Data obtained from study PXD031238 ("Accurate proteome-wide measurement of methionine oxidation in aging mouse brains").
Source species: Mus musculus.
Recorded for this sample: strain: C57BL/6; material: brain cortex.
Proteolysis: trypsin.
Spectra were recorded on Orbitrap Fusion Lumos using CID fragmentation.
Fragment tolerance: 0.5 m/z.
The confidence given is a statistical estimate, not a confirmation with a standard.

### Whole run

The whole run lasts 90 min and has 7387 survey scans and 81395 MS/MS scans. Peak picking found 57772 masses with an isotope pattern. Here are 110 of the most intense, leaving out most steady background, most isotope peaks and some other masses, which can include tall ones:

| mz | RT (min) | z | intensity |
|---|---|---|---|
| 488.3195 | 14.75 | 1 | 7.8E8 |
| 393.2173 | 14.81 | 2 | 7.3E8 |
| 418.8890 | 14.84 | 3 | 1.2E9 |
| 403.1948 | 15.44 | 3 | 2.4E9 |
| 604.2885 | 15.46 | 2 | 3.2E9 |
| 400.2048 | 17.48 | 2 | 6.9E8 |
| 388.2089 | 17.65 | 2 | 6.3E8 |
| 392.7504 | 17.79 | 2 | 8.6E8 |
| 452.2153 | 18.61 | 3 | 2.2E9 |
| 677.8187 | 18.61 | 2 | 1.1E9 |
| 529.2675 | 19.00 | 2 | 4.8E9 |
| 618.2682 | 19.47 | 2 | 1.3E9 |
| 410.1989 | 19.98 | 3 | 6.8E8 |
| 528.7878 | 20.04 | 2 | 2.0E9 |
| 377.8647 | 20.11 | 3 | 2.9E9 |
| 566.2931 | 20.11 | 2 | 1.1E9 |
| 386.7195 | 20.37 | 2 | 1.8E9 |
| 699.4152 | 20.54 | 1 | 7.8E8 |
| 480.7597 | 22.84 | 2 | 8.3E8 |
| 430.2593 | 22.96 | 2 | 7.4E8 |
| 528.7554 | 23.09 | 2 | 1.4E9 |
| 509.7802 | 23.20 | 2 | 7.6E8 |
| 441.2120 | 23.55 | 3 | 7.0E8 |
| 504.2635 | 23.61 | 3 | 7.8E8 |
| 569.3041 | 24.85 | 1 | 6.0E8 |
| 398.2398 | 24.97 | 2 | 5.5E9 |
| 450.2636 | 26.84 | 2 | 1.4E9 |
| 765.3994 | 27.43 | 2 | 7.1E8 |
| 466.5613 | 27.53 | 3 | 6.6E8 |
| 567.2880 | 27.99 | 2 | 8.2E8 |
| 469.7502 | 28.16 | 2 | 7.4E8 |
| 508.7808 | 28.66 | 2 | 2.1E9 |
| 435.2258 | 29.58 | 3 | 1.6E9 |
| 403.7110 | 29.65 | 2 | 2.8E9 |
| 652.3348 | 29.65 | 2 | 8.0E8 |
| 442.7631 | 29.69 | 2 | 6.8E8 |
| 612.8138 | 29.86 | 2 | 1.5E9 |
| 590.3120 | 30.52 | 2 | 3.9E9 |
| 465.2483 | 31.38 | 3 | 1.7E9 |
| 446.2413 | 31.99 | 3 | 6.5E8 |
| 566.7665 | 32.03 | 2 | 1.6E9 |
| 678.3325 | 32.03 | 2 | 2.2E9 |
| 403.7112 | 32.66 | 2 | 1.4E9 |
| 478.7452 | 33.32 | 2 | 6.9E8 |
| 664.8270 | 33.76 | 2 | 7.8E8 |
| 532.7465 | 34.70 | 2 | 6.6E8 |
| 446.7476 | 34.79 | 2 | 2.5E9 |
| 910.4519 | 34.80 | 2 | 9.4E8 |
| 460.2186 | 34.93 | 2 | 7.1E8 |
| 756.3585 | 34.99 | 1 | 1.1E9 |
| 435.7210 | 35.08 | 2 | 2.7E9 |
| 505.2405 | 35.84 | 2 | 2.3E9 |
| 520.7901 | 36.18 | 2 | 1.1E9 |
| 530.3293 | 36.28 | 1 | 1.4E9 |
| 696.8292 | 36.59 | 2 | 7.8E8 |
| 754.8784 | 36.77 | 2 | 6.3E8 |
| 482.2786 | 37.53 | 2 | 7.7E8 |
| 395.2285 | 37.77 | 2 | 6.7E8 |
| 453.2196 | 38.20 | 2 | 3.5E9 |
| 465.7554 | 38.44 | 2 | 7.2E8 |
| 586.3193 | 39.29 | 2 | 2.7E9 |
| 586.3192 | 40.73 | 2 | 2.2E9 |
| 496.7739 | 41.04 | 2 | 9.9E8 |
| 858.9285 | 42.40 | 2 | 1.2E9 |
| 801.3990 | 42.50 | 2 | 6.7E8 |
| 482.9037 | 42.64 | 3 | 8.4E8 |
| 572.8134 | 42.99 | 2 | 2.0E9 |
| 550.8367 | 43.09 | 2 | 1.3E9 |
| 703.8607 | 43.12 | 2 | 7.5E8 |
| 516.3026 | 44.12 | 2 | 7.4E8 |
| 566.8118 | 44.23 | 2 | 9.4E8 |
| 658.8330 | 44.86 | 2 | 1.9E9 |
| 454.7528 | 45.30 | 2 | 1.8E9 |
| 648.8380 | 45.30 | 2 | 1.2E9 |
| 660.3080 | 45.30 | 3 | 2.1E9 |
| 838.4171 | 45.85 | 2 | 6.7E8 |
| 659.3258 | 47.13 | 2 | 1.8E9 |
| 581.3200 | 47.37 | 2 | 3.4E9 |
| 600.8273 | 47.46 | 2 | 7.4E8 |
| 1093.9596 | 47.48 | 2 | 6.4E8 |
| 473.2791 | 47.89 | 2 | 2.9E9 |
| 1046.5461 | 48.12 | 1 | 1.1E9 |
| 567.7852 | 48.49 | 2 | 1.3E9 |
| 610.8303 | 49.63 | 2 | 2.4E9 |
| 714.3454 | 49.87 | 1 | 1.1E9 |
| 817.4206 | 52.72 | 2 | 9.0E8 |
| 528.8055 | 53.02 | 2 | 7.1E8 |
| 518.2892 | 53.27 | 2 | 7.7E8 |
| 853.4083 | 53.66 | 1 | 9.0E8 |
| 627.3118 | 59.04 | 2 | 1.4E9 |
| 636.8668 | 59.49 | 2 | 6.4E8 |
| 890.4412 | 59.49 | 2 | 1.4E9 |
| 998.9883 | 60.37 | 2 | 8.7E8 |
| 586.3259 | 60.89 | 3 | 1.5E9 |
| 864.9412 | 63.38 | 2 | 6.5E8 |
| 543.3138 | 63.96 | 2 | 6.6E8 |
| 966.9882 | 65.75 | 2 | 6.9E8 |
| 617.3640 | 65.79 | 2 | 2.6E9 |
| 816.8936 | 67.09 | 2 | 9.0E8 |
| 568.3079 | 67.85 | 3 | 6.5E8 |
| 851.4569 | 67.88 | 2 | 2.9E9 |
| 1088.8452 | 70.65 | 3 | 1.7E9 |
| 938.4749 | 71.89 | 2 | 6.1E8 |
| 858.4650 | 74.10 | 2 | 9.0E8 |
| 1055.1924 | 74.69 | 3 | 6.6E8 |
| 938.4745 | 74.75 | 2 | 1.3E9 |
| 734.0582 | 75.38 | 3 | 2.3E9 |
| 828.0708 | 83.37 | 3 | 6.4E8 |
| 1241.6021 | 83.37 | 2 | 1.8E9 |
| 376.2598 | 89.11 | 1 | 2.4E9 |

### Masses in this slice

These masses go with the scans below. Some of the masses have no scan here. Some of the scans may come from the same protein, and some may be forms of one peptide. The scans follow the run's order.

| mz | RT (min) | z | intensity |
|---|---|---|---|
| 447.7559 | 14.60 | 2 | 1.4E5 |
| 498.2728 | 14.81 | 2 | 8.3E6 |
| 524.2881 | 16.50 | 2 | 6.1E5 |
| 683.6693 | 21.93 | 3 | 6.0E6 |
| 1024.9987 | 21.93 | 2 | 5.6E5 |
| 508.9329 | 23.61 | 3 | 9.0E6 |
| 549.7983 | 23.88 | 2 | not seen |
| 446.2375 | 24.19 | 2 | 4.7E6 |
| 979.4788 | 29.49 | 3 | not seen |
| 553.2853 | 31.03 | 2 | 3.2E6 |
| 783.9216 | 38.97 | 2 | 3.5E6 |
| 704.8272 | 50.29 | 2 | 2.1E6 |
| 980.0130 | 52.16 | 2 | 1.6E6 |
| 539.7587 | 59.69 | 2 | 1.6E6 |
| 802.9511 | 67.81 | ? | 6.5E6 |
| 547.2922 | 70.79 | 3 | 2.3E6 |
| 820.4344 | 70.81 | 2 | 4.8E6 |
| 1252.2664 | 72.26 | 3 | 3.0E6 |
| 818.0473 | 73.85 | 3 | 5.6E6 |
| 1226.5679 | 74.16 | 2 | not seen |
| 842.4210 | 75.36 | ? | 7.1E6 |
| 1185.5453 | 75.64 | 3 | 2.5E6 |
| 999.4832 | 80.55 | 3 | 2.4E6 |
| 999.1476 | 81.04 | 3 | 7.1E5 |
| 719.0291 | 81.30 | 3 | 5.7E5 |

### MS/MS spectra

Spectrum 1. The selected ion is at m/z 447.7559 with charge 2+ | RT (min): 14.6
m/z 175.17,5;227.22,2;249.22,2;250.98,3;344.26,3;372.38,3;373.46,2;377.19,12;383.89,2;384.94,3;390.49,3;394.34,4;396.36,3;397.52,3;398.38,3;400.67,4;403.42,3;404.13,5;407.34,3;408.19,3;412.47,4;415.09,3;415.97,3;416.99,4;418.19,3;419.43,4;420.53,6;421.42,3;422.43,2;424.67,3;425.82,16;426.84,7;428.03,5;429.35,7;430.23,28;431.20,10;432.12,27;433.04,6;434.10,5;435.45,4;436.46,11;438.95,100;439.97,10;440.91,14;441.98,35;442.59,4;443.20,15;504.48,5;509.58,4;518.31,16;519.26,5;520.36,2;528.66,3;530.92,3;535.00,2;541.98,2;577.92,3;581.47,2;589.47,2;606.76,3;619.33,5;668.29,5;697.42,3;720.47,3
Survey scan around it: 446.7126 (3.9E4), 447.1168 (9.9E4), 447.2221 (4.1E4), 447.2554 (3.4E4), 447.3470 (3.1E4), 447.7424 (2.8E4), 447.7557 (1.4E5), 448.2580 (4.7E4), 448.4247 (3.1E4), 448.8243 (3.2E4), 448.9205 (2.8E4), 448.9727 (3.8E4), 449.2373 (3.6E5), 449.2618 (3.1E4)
Sequence: no reliable match

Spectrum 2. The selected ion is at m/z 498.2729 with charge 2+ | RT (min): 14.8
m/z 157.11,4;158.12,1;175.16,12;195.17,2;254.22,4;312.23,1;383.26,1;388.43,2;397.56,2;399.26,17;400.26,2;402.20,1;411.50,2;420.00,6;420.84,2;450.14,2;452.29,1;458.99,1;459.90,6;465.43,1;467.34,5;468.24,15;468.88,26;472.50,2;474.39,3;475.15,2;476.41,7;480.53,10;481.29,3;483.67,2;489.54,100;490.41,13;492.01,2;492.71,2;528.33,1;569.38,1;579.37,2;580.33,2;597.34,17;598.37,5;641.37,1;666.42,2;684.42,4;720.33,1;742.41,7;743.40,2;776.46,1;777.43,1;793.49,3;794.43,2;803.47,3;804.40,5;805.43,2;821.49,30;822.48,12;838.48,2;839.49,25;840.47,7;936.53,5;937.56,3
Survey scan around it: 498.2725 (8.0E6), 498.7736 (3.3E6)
Sequence: RPTIESHR
ID confidence: 99%
From: Calcium/calmodulin-dependent protein kinase kinase 1 (Camkk1, Q8VBY2)
Annotation: 175.16 is y1 +R | 399.26 is y3 +SH | 742.41 is y6 +TIE | 839.49 is y7 +P | 254.22 is b2 +RP | 468.24 is b4 +TI | 597.34 is b5 +E | 684.42 is b6 +S | 821.49 is b7 +H | 157.11 is y1-18 | 579.37 is b5-18 | 803.47 is b7-18 | 804.40 is b7-17 | 793.49 is a7 | 489.54 is precursor-18(2+) | 400.26 is y3 M+1 | 598.37 is b5 M+1 | 743.40 is y6 M+1 | 805.43 is b7-17 M+1 | 840.47 is y7 M+1

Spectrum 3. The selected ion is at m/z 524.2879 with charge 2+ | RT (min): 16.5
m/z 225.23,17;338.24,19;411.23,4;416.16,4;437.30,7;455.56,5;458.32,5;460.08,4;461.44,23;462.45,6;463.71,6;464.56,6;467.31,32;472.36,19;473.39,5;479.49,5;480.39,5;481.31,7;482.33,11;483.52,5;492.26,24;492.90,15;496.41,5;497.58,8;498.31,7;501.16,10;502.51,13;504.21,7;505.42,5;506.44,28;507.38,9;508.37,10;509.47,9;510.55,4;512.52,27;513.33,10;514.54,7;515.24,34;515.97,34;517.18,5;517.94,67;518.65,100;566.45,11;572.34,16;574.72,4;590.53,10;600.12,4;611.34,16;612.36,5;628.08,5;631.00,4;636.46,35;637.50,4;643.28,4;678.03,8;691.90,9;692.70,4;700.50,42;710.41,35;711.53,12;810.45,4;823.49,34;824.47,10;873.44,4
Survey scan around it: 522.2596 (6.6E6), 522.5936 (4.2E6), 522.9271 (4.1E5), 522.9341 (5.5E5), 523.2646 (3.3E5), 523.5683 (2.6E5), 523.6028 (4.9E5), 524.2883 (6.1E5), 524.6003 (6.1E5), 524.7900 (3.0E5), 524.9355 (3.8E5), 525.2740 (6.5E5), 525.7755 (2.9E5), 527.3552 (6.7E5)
Sequence: SHIVEAHVR
ID confidence: 85%
Not ruled out: SHLVEAHVR (prob. 15%)
I/L variants: identical fragment masses.
From: Inward rectifier potassium channel 4 (Kcnj4, P52189) (or a close relative)
Annotation (top candidate): 411.23 is y3 +HVR | 482.33 is y4 +A | 611.34 is y5 +E | 710.41 is y6 +V | 823.49 is y7 +I | 225.23 is b2 +SH | 338.24 is b3 +I | 437.30 is b4 +V | 566.45 is b5 +E | 873.44 is b8 +AHV | 515.24 is precursor-18(2+) | 483.52 is y4 M+1 | 612.36 is y5 M+1 | 711.53 is y6 M+1 | 824.47 is y7 M+1

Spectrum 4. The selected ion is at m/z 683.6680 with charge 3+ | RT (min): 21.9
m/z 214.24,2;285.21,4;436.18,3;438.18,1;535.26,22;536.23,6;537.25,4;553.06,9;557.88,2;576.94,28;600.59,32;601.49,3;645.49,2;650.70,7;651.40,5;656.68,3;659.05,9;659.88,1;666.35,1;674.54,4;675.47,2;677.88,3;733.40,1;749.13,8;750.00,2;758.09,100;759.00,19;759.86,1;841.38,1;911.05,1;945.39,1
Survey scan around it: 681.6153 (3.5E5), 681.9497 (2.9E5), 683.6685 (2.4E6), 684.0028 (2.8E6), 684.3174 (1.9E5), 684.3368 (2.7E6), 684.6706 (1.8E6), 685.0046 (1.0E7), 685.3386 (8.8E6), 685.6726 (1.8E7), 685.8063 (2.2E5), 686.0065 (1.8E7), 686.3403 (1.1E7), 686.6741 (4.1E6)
Sequence: VC(+47.98)AGRPTPDSQSKPSETLK
ID confidence: 35%
From: Synaptojanin-1 (Synj1, Q8CHC4), if the peptide is right
Annotation: 674.54 is y6 | 553.06 is y10(2+) | 659.05 is y12(2+) +PD | 758.09 is y14(2+) +PT | 576.94 is y16(3+) +GR | 600.59 is y17(3+) +A | 535.26 is b5 | 733.40 is b7 +PT | 945.39 is b9 +PD | 749.13 is y14-18(2+) | 677.88 is precursor-18(3+) | 536.23 is b5 M+1 | 675.47 is y6 M+1

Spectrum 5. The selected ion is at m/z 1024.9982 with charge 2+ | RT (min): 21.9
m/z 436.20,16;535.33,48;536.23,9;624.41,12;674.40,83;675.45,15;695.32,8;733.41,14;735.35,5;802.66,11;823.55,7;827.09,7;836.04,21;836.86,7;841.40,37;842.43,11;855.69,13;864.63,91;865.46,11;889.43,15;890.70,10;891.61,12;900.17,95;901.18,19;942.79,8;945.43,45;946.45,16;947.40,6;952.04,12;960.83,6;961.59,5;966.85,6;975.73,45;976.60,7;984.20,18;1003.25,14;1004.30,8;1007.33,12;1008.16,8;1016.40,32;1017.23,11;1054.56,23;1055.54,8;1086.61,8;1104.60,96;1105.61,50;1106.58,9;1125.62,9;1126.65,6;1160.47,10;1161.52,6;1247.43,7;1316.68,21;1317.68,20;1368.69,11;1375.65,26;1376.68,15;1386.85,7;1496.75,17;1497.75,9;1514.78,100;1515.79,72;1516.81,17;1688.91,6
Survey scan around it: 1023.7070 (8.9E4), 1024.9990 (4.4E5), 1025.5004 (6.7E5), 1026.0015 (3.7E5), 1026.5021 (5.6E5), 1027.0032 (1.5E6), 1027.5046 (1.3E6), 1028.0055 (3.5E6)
Sequence: VC(+47.98)AGRPTPDSQSKPSETLK
ID confidence: 90%
From: Synaptojanin-1 (Synj1, Q8CHC4)
Annotation: 674.40 is y6 | 802.66 is y7 +K | 889.43 is y8 +S | 1104.60 is y10 +SQ | 1316.68 is y12 +PD | 1514.78 is y14 +PT | 864.63 is y16(2+) +GR | 900.17 is y17(2+) +A | 975.73 is y18(2+) +C(+47.98) | 535.33 is b5 | 733.41 is b7 +PT | 945.43 is b9 +PD | 1160.47 is b11 +SQ | 1247.43 is b12 +S | 624.41 is b12(2+) | 1375.65 is b13 +K | 1688.91 is b16 +PSE | 952.04 is b18(2+) +TL | 1086.61 is y10-18 | 1496.75 is y14-18 | 827.09 is y15-18(2+) | 855.69 is y16-18(2+) | 836.04 is y15(2+) or b16-18(2+) | 1016.40 is precursor-18(2+) | 536.23 is b5 M+1 | 675.45 is y6 M+1 | 946.45 is b9 M+1 | 1105.61 is y10 M+1 | 1161.52 is b11 M+1 | 1317.68 is y12 M+1 | 1376.68 is b13 M+1 | 1515.79 is y14 M+1

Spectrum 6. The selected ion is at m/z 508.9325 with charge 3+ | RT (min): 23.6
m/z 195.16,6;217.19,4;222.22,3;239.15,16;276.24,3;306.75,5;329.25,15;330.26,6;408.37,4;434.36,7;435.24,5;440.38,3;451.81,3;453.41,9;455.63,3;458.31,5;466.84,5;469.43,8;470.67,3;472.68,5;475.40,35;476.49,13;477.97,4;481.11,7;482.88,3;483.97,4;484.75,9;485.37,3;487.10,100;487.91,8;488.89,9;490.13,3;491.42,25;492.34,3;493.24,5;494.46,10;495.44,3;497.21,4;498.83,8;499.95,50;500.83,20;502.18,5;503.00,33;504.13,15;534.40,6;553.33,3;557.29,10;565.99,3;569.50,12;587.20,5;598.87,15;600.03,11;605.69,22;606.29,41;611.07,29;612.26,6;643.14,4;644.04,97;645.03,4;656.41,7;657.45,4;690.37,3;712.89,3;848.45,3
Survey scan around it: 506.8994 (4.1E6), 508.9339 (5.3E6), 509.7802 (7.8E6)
Sequence: THM(+15.99)DRPLVVEPGR isolated at M+2
ID confidence: 99%
From: Voltage-dependent N-type calcium channel subunit alpha-1B (Cacna1b, O55017)
Annotation: 329.25 is y3 +PGR | 458.31 is y4 +E | 557.29 is y5 +V | 656.41 is y6 +V | 569.50 is y10(2+) | 239.15 is b2 +TH

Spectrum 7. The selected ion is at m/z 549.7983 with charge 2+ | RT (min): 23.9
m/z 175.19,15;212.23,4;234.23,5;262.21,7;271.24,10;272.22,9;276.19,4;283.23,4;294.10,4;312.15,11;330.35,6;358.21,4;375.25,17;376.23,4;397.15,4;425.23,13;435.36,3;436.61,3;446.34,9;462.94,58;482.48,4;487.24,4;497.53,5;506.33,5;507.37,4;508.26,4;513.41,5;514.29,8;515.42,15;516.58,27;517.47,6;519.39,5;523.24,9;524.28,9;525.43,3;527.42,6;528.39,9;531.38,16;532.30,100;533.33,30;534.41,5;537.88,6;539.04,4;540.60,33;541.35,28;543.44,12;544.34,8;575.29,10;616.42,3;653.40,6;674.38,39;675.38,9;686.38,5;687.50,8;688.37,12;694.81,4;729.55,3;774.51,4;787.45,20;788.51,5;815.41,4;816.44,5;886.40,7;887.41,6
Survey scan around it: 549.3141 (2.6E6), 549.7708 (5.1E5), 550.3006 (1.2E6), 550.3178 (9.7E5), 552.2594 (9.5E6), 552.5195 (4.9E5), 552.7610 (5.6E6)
Sequence: SSHIVEASIR
ID confidence: 99%
From: G protein-activated inward rectifier potassium channel 3 (Kcnj9, P48543)
Annotation: 375.25 is y3 +SIR | 446.34 is y4 +A | 575.29 is y5 +E | 674.38 is y6 +V | 787.45 is y7 +I | 312.15 is b3 +SSH | 425.23 is b4 +I | 524.28 is b5 +V | 653.40 is b6 +E | 271.24 is y2-17 | 358.21 is y3-17 | 294.10 is b3-18 | 175.19 is y1 or b2 | 462.94 is y8(2+) or b9(2+) | 540.60 is precursor-18(2+) | 376.23 is y3 M+1 | 525.43 is b5 M+1 | 675.38 is y6 M+1 | 788.51 is y7 M+1

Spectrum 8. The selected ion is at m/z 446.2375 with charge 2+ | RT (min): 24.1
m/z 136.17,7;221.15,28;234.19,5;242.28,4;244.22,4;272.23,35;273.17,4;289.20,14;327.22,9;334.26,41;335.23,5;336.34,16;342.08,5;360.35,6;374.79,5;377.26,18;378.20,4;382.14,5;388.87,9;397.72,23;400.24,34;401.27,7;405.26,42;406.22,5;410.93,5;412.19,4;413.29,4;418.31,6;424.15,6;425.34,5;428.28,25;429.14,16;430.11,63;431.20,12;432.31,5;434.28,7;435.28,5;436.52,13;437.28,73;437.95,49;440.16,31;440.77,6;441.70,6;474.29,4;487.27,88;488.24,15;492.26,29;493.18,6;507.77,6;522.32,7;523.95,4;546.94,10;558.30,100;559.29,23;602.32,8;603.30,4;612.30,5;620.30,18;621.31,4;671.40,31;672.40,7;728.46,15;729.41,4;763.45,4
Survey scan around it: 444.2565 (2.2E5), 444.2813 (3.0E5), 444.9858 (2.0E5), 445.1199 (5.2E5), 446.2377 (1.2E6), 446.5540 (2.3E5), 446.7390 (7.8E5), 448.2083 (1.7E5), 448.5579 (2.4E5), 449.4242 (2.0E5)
Sequence: YGLASQPR
ID confidence: 99%
From: Elongator complex protein 3 (Elp3, Q9CZX0)
Annotation: 272.23 is y2 +PR | 400.24 is y3 +Q | 487.27 is y4 +S | 558.30 is y5 +A | 671.40 is y6 +L | 336.34 is y6(2+) | 728.46 is y7 +G | 221.15 is b2 +YG | 334.26 is b3 +L | 405.26 is b4 +A | 492.26 is b5 +S | 620.30 is b6 +Q | 327.22 is y6-18(2+) | 474.29 is b5-18 | 602.32 is b6-18 | 377.26 is a4 | 437.28 is precursor-18(2+) | 401.27 is y3 M+1 | 406.22 is b4 M+1 | 488.24 is y4 M+1 | 493.18 is b5 M+1 | 559.29 is y5 M+1 | 621.31 is b6 M+1 | 672.40 is y6 M+1 | 729.41 is y7 M+1

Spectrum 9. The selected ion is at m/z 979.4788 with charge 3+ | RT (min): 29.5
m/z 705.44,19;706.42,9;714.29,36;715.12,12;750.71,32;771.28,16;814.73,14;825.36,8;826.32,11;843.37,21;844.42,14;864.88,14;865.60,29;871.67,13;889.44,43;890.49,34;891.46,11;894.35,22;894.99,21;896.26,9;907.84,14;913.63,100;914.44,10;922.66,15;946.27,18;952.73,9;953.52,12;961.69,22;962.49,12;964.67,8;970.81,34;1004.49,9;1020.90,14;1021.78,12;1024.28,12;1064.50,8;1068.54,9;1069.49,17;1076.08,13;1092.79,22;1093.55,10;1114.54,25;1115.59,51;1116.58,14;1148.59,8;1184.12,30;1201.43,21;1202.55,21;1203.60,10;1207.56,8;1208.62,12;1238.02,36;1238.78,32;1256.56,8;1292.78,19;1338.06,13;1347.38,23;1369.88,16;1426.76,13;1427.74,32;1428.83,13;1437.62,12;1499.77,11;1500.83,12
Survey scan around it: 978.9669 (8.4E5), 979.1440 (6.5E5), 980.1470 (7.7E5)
Sequence: TPGPPSSQGSPVDTQ(+0.98)PAAQKDSSQTLEPK
ID confidence: 40%
Not ruled out: TPGPPSSQ(+0.98)GSPVDTQPAAQKDSSQTLEPK (prob. 10%); TPGPPSSQGSPVDTQPAAQ(+0.98)KDSSQTLEPK (prob. 10%); TPGPPSSQGSPVDTQPAAQKDSSQTLEPK isolated at M+1 (prob. 10%)
From: Synaptojanin-1 (Synj1, Q8CHC4), if the peptide is right
Annotation (top candidate): 889.44 is y8 | 1004.49 is y9 +D | 1499.77 is y14 | 750.71 is y14(2+) | 865.60 is y16(2+) +TQ(+0.98) | 1292.78 is y25(2+) | 1369.88 is y27(2+) +GP | 913.63 is y27(3+) | 896.26 is b10 | 1207.56 is b13 +PVD | 1437.62 is b15 +TQ(+0.98) | 1347.38 is b27(2+) | 1114.54 is y10-18 | 1115.59 is y10-17 | 1064.50 is y20(2+) or a12 | 1116.58 is y10-17 M+1 | 1500.83 is y14 M+1

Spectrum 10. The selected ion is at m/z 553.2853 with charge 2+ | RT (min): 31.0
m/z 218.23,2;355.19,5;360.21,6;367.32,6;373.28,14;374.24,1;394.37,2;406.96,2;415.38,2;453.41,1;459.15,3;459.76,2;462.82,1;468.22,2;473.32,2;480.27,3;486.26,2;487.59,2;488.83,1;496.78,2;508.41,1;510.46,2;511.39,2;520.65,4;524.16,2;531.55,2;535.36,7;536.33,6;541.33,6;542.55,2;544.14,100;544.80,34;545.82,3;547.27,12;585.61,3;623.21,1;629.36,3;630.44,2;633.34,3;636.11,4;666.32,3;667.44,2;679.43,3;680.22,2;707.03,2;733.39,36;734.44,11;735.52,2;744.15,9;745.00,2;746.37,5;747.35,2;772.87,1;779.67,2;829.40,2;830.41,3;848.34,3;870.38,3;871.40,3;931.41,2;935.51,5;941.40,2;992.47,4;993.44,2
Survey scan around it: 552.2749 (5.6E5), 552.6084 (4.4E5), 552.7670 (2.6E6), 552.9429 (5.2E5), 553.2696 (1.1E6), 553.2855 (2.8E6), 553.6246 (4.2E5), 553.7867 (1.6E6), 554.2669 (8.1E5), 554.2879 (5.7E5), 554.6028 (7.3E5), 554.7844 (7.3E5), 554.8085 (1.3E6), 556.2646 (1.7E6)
Sequence: IGSDPYLGQR
ID confidence: 99%
From: Voltage-dependent N-type calcium channel subunit alpha-1B (Cacna1b, O55017)
Annotation: 360.21 is y3 +GQR | 473.32 is y4 +L | 733.39 is y6 +PY | 367.32 is y6(2+) | 848.34 is y7 +D | 935.51 is y8 +S | 992.47 is y9 +G | 373.28 is b4 | 633.34 is b6 +PY | 746.37 is b7 +L | 830.41 is y7-18 | 355.19 is b4-18 | 544.14 is precursor-18(2+) | 374.24 is b4 M+1 | 734.44 is y6 M+1 | 747.35 is b7 M+1 | 993.44 is y9 M+1

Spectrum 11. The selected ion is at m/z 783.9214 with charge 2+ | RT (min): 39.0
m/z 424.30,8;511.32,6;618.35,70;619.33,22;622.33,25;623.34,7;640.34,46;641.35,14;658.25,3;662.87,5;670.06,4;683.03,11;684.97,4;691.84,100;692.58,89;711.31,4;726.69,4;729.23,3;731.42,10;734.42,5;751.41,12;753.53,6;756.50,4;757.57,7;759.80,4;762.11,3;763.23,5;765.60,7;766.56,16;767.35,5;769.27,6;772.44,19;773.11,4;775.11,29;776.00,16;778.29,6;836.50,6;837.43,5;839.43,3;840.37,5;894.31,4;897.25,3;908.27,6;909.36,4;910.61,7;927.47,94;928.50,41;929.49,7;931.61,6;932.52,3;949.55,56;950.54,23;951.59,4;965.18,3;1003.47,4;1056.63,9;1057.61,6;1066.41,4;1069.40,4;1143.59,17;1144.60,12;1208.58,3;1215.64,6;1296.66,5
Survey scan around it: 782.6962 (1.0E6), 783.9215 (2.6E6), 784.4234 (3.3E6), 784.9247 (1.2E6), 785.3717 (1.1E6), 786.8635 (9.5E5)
Sequence: ALPAASEPVIPSSAEK
ID confidence: 90%
From: Reticulon-4 (Rtn4, Q99P72)
Annotation: 618.35 is y6 | 731.42 is y7 +I | 927.47 is y9 +PV | 1056.63 is y10 +E | 1143.59 is y11 +S | 691.84 is y14(2+) +PAA | 424.30 is b5 | 511.32 is b6 +S | 640.34 is b7 +E | 836.50 is b9 +PV | 949.55 is b10 +I | 683.03 is y14-18(2+) | 622.33 is b7-18 | 931.61 is b10-18 | 775.11 is precursor-18(2+) | 619.33 is y6 M+1 | 641.35 is b7 M+1 | 928.50 is y9 M+1 | 932.52 is b10-18 M+1 | 950.54 is b10 M+1 | 1057.61 is y10 M+1 | 1144.60 is y11 M+1

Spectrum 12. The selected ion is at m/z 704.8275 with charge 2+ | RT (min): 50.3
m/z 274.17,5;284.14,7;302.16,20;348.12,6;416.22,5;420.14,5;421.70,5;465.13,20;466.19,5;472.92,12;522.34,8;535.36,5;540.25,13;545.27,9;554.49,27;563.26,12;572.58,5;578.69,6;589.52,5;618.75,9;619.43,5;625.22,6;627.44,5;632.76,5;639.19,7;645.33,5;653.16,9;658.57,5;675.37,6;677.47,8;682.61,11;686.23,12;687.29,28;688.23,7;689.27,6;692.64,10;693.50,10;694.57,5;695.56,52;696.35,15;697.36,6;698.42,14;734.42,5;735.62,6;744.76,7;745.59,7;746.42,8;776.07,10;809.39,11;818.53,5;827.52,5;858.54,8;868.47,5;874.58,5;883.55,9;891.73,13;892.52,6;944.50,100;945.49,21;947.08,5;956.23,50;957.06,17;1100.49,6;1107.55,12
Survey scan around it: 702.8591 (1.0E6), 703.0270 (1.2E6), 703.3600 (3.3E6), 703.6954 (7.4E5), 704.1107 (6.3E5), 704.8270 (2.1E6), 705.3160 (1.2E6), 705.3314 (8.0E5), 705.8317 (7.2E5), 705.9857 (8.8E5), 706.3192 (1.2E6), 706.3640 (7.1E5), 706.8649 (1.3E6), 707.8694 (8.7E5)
Sequence: DWYPLAQDTGSR
ID confidence: 98%
From: Disco-interacting protein 2 homolog A (Dip2a, Q8BWT5)
Annotation: 420.14 is y4 | 535.36 is y5 +D | 734.42 is y7 +AQ | 944.50 is y9 +PL | 472.92 is y9(2+) | 1107.55 is y10 +Y | 554.49 is y10(2+) | 302.16 is b2 +DW | 465.13 is b3 +Y | 675.37 is b5 +PL | 746.42 is b6 +A | 874.58 is b7 +Q | 645.33 is y6-18 | 284.14 is b2-18 | 274.17 is a2 | 695.56 is precursor-18(2+) | 466.19 is b3 M+1 | 945.49 is y9 M+1

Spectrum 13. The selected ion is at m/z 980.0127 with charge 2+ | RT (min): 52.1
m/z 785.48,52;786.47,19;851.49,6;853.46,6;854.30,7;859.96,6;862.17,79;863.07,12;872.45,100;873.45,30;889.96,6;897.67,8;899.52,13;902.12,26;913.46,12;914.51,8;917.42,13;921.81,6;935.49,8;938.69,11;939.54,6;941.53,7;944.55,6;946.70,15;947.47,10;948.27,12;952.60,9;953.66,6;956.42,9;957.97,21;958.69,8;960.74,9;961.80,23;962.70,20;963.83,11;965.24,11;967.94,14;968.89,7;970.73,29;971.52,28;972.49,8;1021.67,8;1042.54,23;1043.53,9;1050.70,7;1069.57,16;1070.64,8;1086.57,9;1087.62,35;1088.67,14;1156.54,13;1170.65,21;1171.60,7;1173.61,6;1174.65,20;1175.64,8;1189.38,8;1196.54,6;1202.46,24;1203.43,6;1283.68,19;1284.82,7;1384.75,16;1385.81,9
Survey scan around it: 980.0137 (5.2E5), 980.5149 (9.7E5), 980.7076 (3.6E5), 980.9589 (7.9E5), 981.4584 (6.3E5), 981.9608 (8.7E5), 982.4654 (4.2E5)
Sequence: SM(+15.99)PAGLTLQAVSPQSLQGR isolated at M+2
ID confidence: 95%
From: Pleckstrin homology domain containing, family A member 5 (Plekha5, E9Q6H8)
Annotation: 785.48 is y7 | 872.45 is y8 +S | 971.52 is y9 +V | 1042.54 is y10 +A | 1170.65 is y11 +Q | 1283.68 is y12 +L | 1384.75 is y13 +T | 862.17 is y17(2+) | 935.49 is y18(2+) +M(+15.99) | 786.47 is y7 M+1 | 873.45 is y8 M+1 | 972.49 is y9 M+1 | 1043.53 is y10 M+1 | 1171.60 is y11 M+1 | 1284.82 is y12 M+1 | 1385.81 is y13 M+1

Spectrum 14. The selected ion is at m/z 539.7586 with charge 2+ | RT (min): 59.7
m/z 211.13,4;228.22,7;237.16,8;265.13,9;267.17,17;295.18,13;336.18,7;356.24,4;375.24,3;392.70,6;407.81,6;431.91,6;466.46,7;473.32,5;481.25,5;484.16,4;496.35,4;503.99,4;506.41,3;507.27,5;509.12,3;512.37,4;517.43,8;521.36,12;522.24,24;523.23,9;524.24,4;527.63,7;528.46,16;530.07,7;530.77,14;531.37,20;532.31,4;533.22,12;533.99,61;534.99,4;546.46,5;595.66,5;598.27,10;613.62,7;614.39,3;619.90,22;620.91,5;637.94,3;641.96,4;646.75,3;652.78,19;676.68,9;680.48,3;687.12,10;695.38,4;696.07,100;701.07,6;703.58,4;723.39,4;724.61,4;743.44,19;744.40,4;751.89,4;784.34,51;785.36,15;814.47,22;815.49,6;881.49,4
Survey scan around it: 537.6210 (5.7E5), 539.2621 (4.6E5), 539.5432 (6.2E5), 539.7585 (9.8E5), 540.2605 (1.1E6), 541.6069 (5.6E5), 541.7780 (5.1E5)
Sequence: FFWNQSLH
ID confidence: 98%
From: Synaptojanin-1 (Synj1, Q8CHC4)
Annotation: 356.24 is y3 +SLH | 484.16 is y4 +Q | 598.27 is y5 +N | 784.34 is y6 +W | 295.18 is b2 +FF | 481.25 is b3 +W | 723.39 is b5 +NQ | 267.17 is a2 | 530.77 is precursor-18(2+) | 785.36 is y6 M+1

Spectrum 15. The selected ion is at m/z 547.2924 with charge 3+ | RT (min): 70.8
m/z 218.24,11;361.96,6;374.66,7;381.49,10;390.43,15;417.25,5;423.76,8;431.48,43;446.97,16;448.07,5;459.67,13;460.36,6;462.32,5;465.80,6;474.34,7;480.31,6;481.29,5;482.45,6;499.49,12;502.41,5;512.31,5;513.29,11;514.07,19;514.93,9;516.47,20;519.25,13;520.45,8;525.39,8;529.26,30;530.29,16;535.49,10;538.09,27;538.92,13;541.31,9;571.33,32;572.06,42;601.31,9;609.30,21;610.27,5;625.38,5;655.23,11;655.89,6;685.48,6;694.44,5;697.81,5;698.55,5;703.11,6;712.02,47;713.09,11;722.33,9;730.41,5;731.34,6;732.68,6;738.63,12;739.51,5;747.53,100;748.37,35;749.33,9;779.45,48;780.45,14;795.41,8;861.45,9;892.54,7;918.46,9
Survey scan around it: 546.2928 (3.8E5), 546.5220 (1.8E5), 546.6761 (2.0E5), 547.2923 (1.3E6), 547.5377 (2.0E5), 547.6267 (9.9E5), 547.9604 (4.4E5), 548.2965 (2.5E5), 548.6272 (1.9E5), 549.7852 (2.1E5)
Sequence: TNSVQAFLGLEM(+15.99)LAK isolated at M+2
ID confidence: 99%
From: Synaptojanin-1 (Synj1, Q8CHC4)
Annotation: 218.24 is y2 +AK | 519.25 is y9(2+) | 712.02 is y13(2+) | 601.31 is b6 | 861.45 is b8 +FL | 431.48 is b8(2+) | 918.46 is b9 +G | 459.67 is b9(2+) | 516.47 is b10(2+) +L | 512.31 is b5-18 | 513.29 is b5-17 | 730.41 is b7-18 | 572.06 is b11-18(2+)

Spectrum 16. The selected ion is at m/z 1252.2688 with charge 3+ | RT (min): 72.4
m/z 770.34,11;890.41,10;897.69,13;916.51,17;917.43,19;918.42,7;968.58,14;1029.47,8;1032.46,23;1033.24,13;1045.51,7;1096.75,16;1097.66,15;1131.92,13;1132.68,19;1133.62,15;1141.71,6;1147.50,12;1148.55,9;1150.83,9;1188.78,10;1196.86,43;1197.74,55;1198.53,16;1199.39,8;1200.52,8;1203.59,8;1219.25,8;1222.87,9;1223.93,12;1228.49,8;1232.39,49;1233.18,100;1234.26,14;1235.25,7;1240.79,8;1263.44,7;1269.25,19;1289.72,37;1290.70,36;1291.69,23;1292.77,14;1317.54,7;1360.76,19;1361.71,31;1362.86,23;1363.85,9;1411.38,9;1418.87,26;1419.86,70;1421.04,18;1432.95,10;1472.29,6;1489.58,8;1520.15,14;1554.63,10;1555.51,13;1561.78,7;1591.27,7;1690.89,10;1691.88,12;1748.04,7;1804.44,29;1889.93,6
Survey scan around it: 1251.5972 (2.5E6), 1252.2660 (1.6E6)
Sequence: TSDSKEEIKEPESFNAAAQEAEAPYISIAC(+57.02)DLIK
ID confidence: 90%
From: Reticulon-4 (Rtn4, Q99P72)
Annotation: 1489.58 is y27(2+) | 890.41 is b8 | 1147.50 is b10 +KE | 1096.75 is b20(2+) | 1131.92 is b21(2+) +A | 1196.86 is b22(2+) +E | 1232.39 is b23(2+) +A | 1418.87 is b26(2+) +PYI | 1691.88 is b31(2+) | 1032.46 is y9 or b19(2+) | 1554.63 is y28(2+) or b29(2+) | 1148.55 is b10 M+1

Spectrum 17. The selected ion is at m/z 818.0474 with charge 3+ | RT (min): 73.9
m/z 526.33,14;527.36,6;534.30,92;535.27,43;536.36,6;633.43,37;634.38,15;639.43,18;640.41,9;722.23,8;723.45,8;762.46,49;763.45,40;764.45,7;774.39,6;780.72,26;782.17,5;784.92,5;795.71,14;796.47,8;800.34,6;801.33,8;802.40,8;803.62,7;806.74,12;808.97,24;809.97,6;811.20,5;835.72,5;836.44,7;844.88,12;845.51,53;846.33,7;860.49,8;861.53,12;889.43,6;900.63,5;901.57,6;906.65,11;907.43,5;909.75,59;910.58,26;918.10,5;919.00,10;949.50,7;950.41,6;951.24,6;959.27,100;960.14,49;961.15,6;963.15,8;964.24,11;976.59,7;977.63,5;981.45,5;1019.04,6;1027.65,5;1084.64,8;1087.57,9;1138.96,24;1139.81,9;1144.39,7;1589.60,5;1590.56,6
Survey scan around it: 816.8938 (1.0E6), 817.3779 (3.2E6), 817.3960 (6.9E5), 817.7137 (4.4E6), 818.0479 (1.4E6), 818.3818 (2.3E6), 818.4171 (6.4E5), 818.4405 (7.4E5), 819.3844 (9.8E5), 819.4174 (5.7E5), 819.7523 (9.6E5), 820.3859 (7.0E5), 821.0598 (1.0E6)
Sequence: ALVLELCCNDESGEDVEVPYVR
ID confidence: 90%
From: Ubiquitin-like modifier-activating enzyme 1 (Uba1, Q02053)
Annotation: 534.30 is y4 | 633.43 is y5 +V | 762.46 is y6 +E | 861.53 is y7 +V | 976.59 is y8 +D | 964.24 is y17(2+) | 526.33 is b5 | 639.43 is b6 +L | 845.51 is b8 +CC | 1087.57 is y9-18 | 901.57 is b17-18(2+) | 527.36 is b5 M+1 | 535.27 is y4 M+1 | 634.38 is y5 M+1 | 640.41 is b6 M+1 | 846.33 is b8 M+1 | 977.63 is y8 M+1

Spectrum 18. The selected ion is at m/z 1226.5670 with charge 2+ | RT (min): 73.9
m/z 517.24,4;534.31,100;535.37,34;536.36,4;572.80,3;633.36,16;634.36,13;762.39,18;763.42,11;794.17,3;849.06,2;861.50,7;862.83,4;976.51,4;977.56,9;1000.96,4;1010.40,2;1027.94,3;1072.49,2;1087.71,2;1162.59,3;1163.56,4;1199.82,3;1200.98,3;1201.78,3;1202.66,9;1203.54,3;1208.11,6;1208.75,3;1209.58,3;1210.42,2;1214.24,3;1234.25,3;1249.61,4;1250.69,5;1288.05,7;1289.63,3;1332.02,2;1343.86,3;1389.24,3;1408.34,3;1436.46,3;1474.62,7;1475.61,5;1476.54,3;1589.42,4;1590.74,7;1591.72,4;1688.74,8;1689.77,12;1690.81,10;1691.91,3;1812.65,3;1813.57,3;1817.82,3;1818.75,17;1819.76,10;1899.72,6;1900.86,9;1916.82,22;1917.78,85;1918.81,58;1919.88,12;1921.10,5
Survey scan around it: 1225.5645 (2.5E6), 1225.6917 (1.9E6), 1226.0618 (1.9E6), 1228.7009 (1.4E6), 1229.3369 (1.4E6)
Same neutral mass as scan 17, at another charge and at about the same time. Shared peaks include scan 17's y4, y5, y6, y7 and y8.
Sequence: ALVLELCCNDESGEDVEVPYVR
ID confidence: 90%
From: Ubiquitin-like modifier-activating enzyme 1 (Uba1, Q02053)
Annotation: 534.31 is y4 | 633.36 is y5 +V | 762.39 is y6 +E | 861.50 is y7 +V | 976.51 is y8 +D | 1162.59 is y10 +GE | 1249.61 is y11 +S | 1203.54 is b11 | 517.24 is y4-17 | 1590.74 is y14-17 | 1900.86 is b18-18 | 535.37 is y4 M+1 | 763.42 is y6 M+1

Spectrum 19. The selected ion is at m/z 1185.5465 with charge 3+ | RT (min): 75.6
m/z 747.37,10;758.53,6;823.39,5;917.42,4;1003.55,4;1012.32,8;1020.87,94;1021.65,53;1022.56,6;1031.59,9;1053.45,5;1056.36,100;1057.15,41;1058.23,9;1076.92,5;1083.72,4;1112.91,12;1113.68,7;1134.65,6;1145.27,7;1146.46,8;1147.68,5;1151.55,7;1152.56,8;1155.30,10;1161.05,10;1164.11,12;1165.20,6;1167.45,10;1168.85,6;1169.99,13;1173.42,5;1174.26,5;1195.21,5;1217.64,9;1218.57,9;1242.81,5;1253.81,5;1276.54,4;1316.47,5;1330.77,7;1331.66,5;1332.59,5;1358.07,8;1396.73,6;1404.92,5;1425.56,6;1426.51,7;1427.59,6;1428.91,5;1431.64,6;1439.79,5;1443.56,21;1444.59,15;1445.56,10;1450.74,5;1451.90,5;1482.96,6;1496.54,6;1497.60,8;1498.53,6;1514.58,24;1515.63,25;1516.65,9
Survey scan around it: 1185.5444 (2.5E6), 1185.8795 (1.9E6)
Sequence: C(+57.02)KM(+15.99)NEDTGTDYLAPWQLAQVADGGGIGVVEESK
ID confidence: 90%
From: Prostaglandin reductase 2 (Ptgr2, Q8VDQ1)
Annotation: 747.37 is y7 | 917.42 is y9 +GI | 1031.59 is y11 +GG | 1146.46 is y12 +D | 1217.64 is y13 +A | 1112.91 is y22(2+) | 1330.77 is y26(2+) | 1053.45 is b9 | 1515.63 is b13 | 1169.99 is b20(2+) | 1426.51 is b12-18 | 1497.60 is b13-18 | 1020.87 is y20(2+) or b17(2+) | 1056.36 is y21(2+) or b18(2+) | 1498.53 is b13-18 M+1 | 1516.65 is b13 M+1

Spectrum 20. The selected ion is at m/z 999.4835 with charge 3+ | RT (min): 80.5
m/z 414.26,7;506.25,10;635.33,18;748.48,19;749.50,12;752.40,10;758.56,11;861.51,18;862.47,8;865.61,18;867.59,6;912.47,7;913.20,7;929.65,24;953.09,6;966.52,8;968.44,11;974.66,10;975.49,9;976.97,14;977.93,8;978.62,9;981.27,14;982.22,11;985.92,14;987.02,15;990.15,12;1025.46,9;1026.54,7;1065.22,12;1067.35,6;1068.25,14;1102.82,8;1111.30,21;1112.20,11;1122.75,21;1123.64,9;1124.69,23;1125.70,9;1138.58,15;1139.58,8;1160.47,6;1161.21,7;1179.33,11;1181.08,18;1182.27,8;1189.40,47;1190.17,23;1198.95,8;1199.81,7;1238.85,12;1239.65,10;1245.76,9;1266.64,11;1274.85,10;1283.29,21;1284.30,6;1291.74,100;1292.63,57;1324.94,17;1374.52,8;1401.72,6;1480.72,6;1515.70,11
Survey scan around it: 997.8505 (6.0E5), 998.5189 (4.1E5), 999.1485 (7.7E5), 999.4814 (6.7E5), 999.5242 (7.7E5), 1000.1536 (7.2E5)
Sequence: GDLQPQLDSALQDVNDM(+15.99)YLLLEETEK isolated at M+3
ID confidence: 85%
From: Protein MTSS 2 (Mtss2, Q6P9S0)
Annotation: 506.25 is y4 | 635.33 is y5 +E | 748.48 is y6 +L | 861.51 is y7 +L | 974.66 is y8 +L | 414.26 is b4 | 752.40 is b7 +PQL | 867.59 is b8 +D | 1025.46 is b10 +SA | 1138.58 is b11 +L | 1266.64 is b12 +Q | 1480.72 is b14 +DV | 1067.35 is b19(2+) | 749.50 is y6 M+1 | 862.47 is y7 M+1 | 1026.54 is b10 M+1 | 1139.58 is b11 M+1

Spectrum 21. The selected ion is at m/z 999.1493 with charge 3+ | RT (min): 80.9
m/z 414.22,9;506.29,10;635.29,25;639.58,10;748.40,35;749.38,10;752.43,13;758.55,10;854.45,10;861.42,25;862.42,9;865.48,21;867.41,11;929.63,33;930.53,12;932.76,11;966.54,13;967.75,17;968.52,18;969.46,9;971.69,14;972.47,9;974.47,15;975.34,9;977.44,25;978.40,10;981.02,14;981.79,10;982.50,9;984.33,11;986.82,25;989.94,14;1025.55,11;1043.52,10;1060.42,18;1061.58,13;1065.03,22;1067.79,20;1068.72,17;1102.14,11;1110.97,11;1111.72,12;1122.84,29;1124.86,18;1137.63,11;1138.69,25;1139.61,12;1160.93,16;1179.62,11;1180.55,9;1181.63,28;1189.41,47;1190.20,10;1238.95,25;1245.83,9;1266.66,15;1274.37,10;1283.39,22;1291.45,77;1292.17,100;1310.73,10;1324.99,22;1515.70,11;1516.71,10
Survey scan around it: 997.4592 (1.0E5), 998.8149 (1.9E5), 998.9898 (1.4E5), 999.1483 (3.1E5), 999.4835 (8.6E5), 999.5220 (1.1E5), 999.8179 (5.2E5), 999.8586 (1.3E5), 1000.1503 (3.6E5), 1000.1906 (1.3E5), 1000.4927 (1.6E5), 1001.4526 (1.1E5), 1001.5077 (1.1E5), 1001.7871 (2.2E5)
Sequence: GDLQPQLDSALQDVNDM(+15.99)YLLLEETEK isolated at M+2
ID confidence: 45%
Not ruled out: GDLQPQLDSALQDVN(+0.98)DM(+15.99)YLLLEETEK isolated at M+1 (prob. 40%)
Either deamidation, or the instrument picked a heavier isotope.
From: Protein MTSS 2 (Mtss2, Q6P9S0)
Annotation (top candidate): 506.29 is y4 | 635.29 is y5 +E | 748.40 is y6 +L | 861.42 is y7 +L | 974.47 is y8 +L | 1137.63 is y9 +Y | 414.22 is b4 | 752.43 is b7 +PQL | 867.41 is b8 +D | 1025.55 is b10 +SA | 1138.69 is b11 +L | 1266.66 is b12 +Q | 749.38 is y6 M+1 | 862.42 is y7 M+1 | 975.34 is y8 M+1 | 1139.61 is b11 M+1

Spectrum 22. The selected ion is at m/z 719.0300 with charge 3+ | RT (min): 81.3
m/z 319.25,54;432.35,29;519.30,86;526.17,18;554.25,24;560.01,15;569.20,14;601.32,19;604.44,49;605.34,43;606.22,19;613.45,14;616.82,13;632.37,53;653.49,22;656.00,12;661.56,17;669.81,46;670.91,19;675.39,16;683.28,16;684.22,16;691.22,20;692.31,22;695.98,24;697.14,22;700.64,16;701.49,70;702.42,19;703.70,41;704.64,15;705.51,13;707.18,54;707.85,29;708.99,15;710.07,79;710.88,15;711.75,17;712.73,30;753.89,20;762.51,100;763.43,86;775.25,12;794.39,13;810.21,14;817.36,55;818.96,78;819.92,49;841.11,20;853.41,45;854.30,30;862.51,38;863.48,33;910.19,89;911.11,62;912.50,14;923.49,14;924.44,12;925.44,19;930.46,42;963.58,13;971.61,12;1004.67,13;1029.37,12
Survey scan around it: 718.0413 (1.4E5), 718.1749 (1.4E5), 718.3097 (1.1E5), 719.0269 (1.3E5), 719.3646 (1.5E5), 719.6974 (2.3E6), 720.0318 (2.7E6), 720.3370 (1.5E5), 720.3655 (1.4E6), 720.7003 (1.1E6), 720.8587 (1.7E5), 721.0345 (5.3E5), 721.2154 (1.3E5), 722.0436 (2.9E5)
Sequence: M(+15.99)WVTFLEGSSALNALSLN(+0.98)GK
ID confidence: 95%
From: Synaptojanin-1 (Synj1, Q8CHC4)
Annotation: 319.25 is y3 +N(+0.98)GK | 432.35 is y4 +L | 519.30 is y5 +S | 632.37 is y6 +L | 817.36 is y8 +NA | 930.46 is y9 +L | 616.82 is y13(2+) | 1004.67 is y19(2+) | 794.39 is b6 | 923.49 is b7 +E | 613.45 is b11(2+) | 669.81 is b12(2+) +L | 762.51 is b14(2+) +NA | 818.96 is b15(2+) +L | 912.50 is y9-18 | 604.44 is b11-18(2+) | 910.19 is b17-18(2+)

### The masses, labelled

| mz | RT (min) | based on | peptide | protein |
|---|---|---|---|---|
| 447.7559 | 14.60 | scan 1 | unknown | - |
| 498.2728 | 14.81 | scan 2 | RPTIESHR | Camkk1 |
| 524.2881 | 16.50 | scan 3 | SHIVEAHVR | Kcnj4 (or a close relative) |
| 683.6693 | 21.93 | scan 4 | VC(+47.98)AGRPTPDSQSKPSETLK (only a guess) | Synj1, if the peptide is right |
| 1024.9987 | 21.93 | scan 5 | VC(+47.98)AGRPTPDSQSKPSETLK | Synj1 |
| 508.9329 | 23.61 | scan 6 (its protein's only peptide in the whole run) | THM(+15.99)DRPLVVEPGR isolated at M+2 | Cacna1b (rests on one peptide) |
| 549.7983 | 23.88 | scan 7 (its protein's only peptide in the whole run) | SSHIVEASIR | Kcnj9 (rests on one peptide) |
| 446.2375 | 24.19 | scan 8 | YGLASQPR | Elp3 |
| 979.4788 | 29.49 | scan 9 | TPGPPSSQGSPVDTQ(+0.98)PAAQKDSSQTLEPK (only a guess) | Synj1, if the peptide is right |
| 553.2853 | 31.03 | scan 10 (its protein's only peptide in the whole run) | IGSDPYLGQR | Cacna1b (rests on one peptide) |
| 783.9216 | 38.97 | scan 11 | ALPAASEPVIPSSAEK | Rtn4 |
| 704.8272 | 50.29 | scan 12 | DWYPLAQDTGSR | Dip2a |
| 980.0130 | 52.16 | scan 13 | SM(+15.99)PAGLTLQAVSPQSLQGR isolated at M+2 | Plekha5 |
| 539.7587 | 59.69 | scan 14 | FFWNQSLH | Synj1 |
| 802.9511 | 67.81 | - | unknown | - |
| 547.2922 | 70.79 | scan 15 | TNSVQAFLGLEM(+15.99)LAK isolated at M+2 | Synj1 |
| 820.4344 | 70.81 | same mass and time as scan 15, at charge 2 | TNSVQAFLGLEM(+15.99)LAK isolated at M+2 | Synj1 |
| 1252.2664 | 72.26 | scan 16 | TSDSKEEIKEPESFNAAAQEAEAPYISIAC(+57.02)DLIK | Rtn4 |
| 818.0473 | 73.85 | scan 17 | ALVLELCCNDESGEDVEVPYVR | Uba1 |
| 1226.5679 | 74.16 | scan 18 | ALVLELCCNDESGEDVEVPYVR | Uba1 |
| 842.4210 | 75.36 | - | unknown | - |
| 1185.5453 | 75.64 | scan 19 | C(+57.02)KM(+15.99)NEDTGTDYLAPWQLAQVADGGGIGVVEESK | Ptgr2 |
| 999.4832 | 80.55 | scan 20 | GDLQPQLDSALQDVNDM(+15.99)YLLLEETEK isolated at M+3 | Mtss2 |
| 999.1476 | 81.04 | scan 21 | GDLQPQLDSALQDVNDM(+15.99)YLLLEETEK isolated at M+2 (uncertain) | Mtss2 |
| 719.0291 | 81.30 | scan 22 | M(+15.99)WVTFLEGSSALNALSLN(+0.98)GK | Synj1 |

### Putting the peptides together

- Scans 5, 14, 15 and 22: 4 peptides of Synaptojanin-1 (Synj1, Q8CHC4). These scans cover residues 158-165, 390-404, 938-957 and 1211-1229 of its 1574 residues. Scans 4 and 9 may belong here too.
- Scans 6 and 10: 2 peptides of Voltage-dependent N-type calcium channel subunit alpha-1B (Cacna1b, O55017). These scans cover residues 811-823 and 2242-2251 of its 2327 residues.
- Scans 11 and 16: 2 peptides of Reticulon-4 (Rtn4, Q99P72). These scans cover residues 174-189 and 648-681 of its 1162 residues.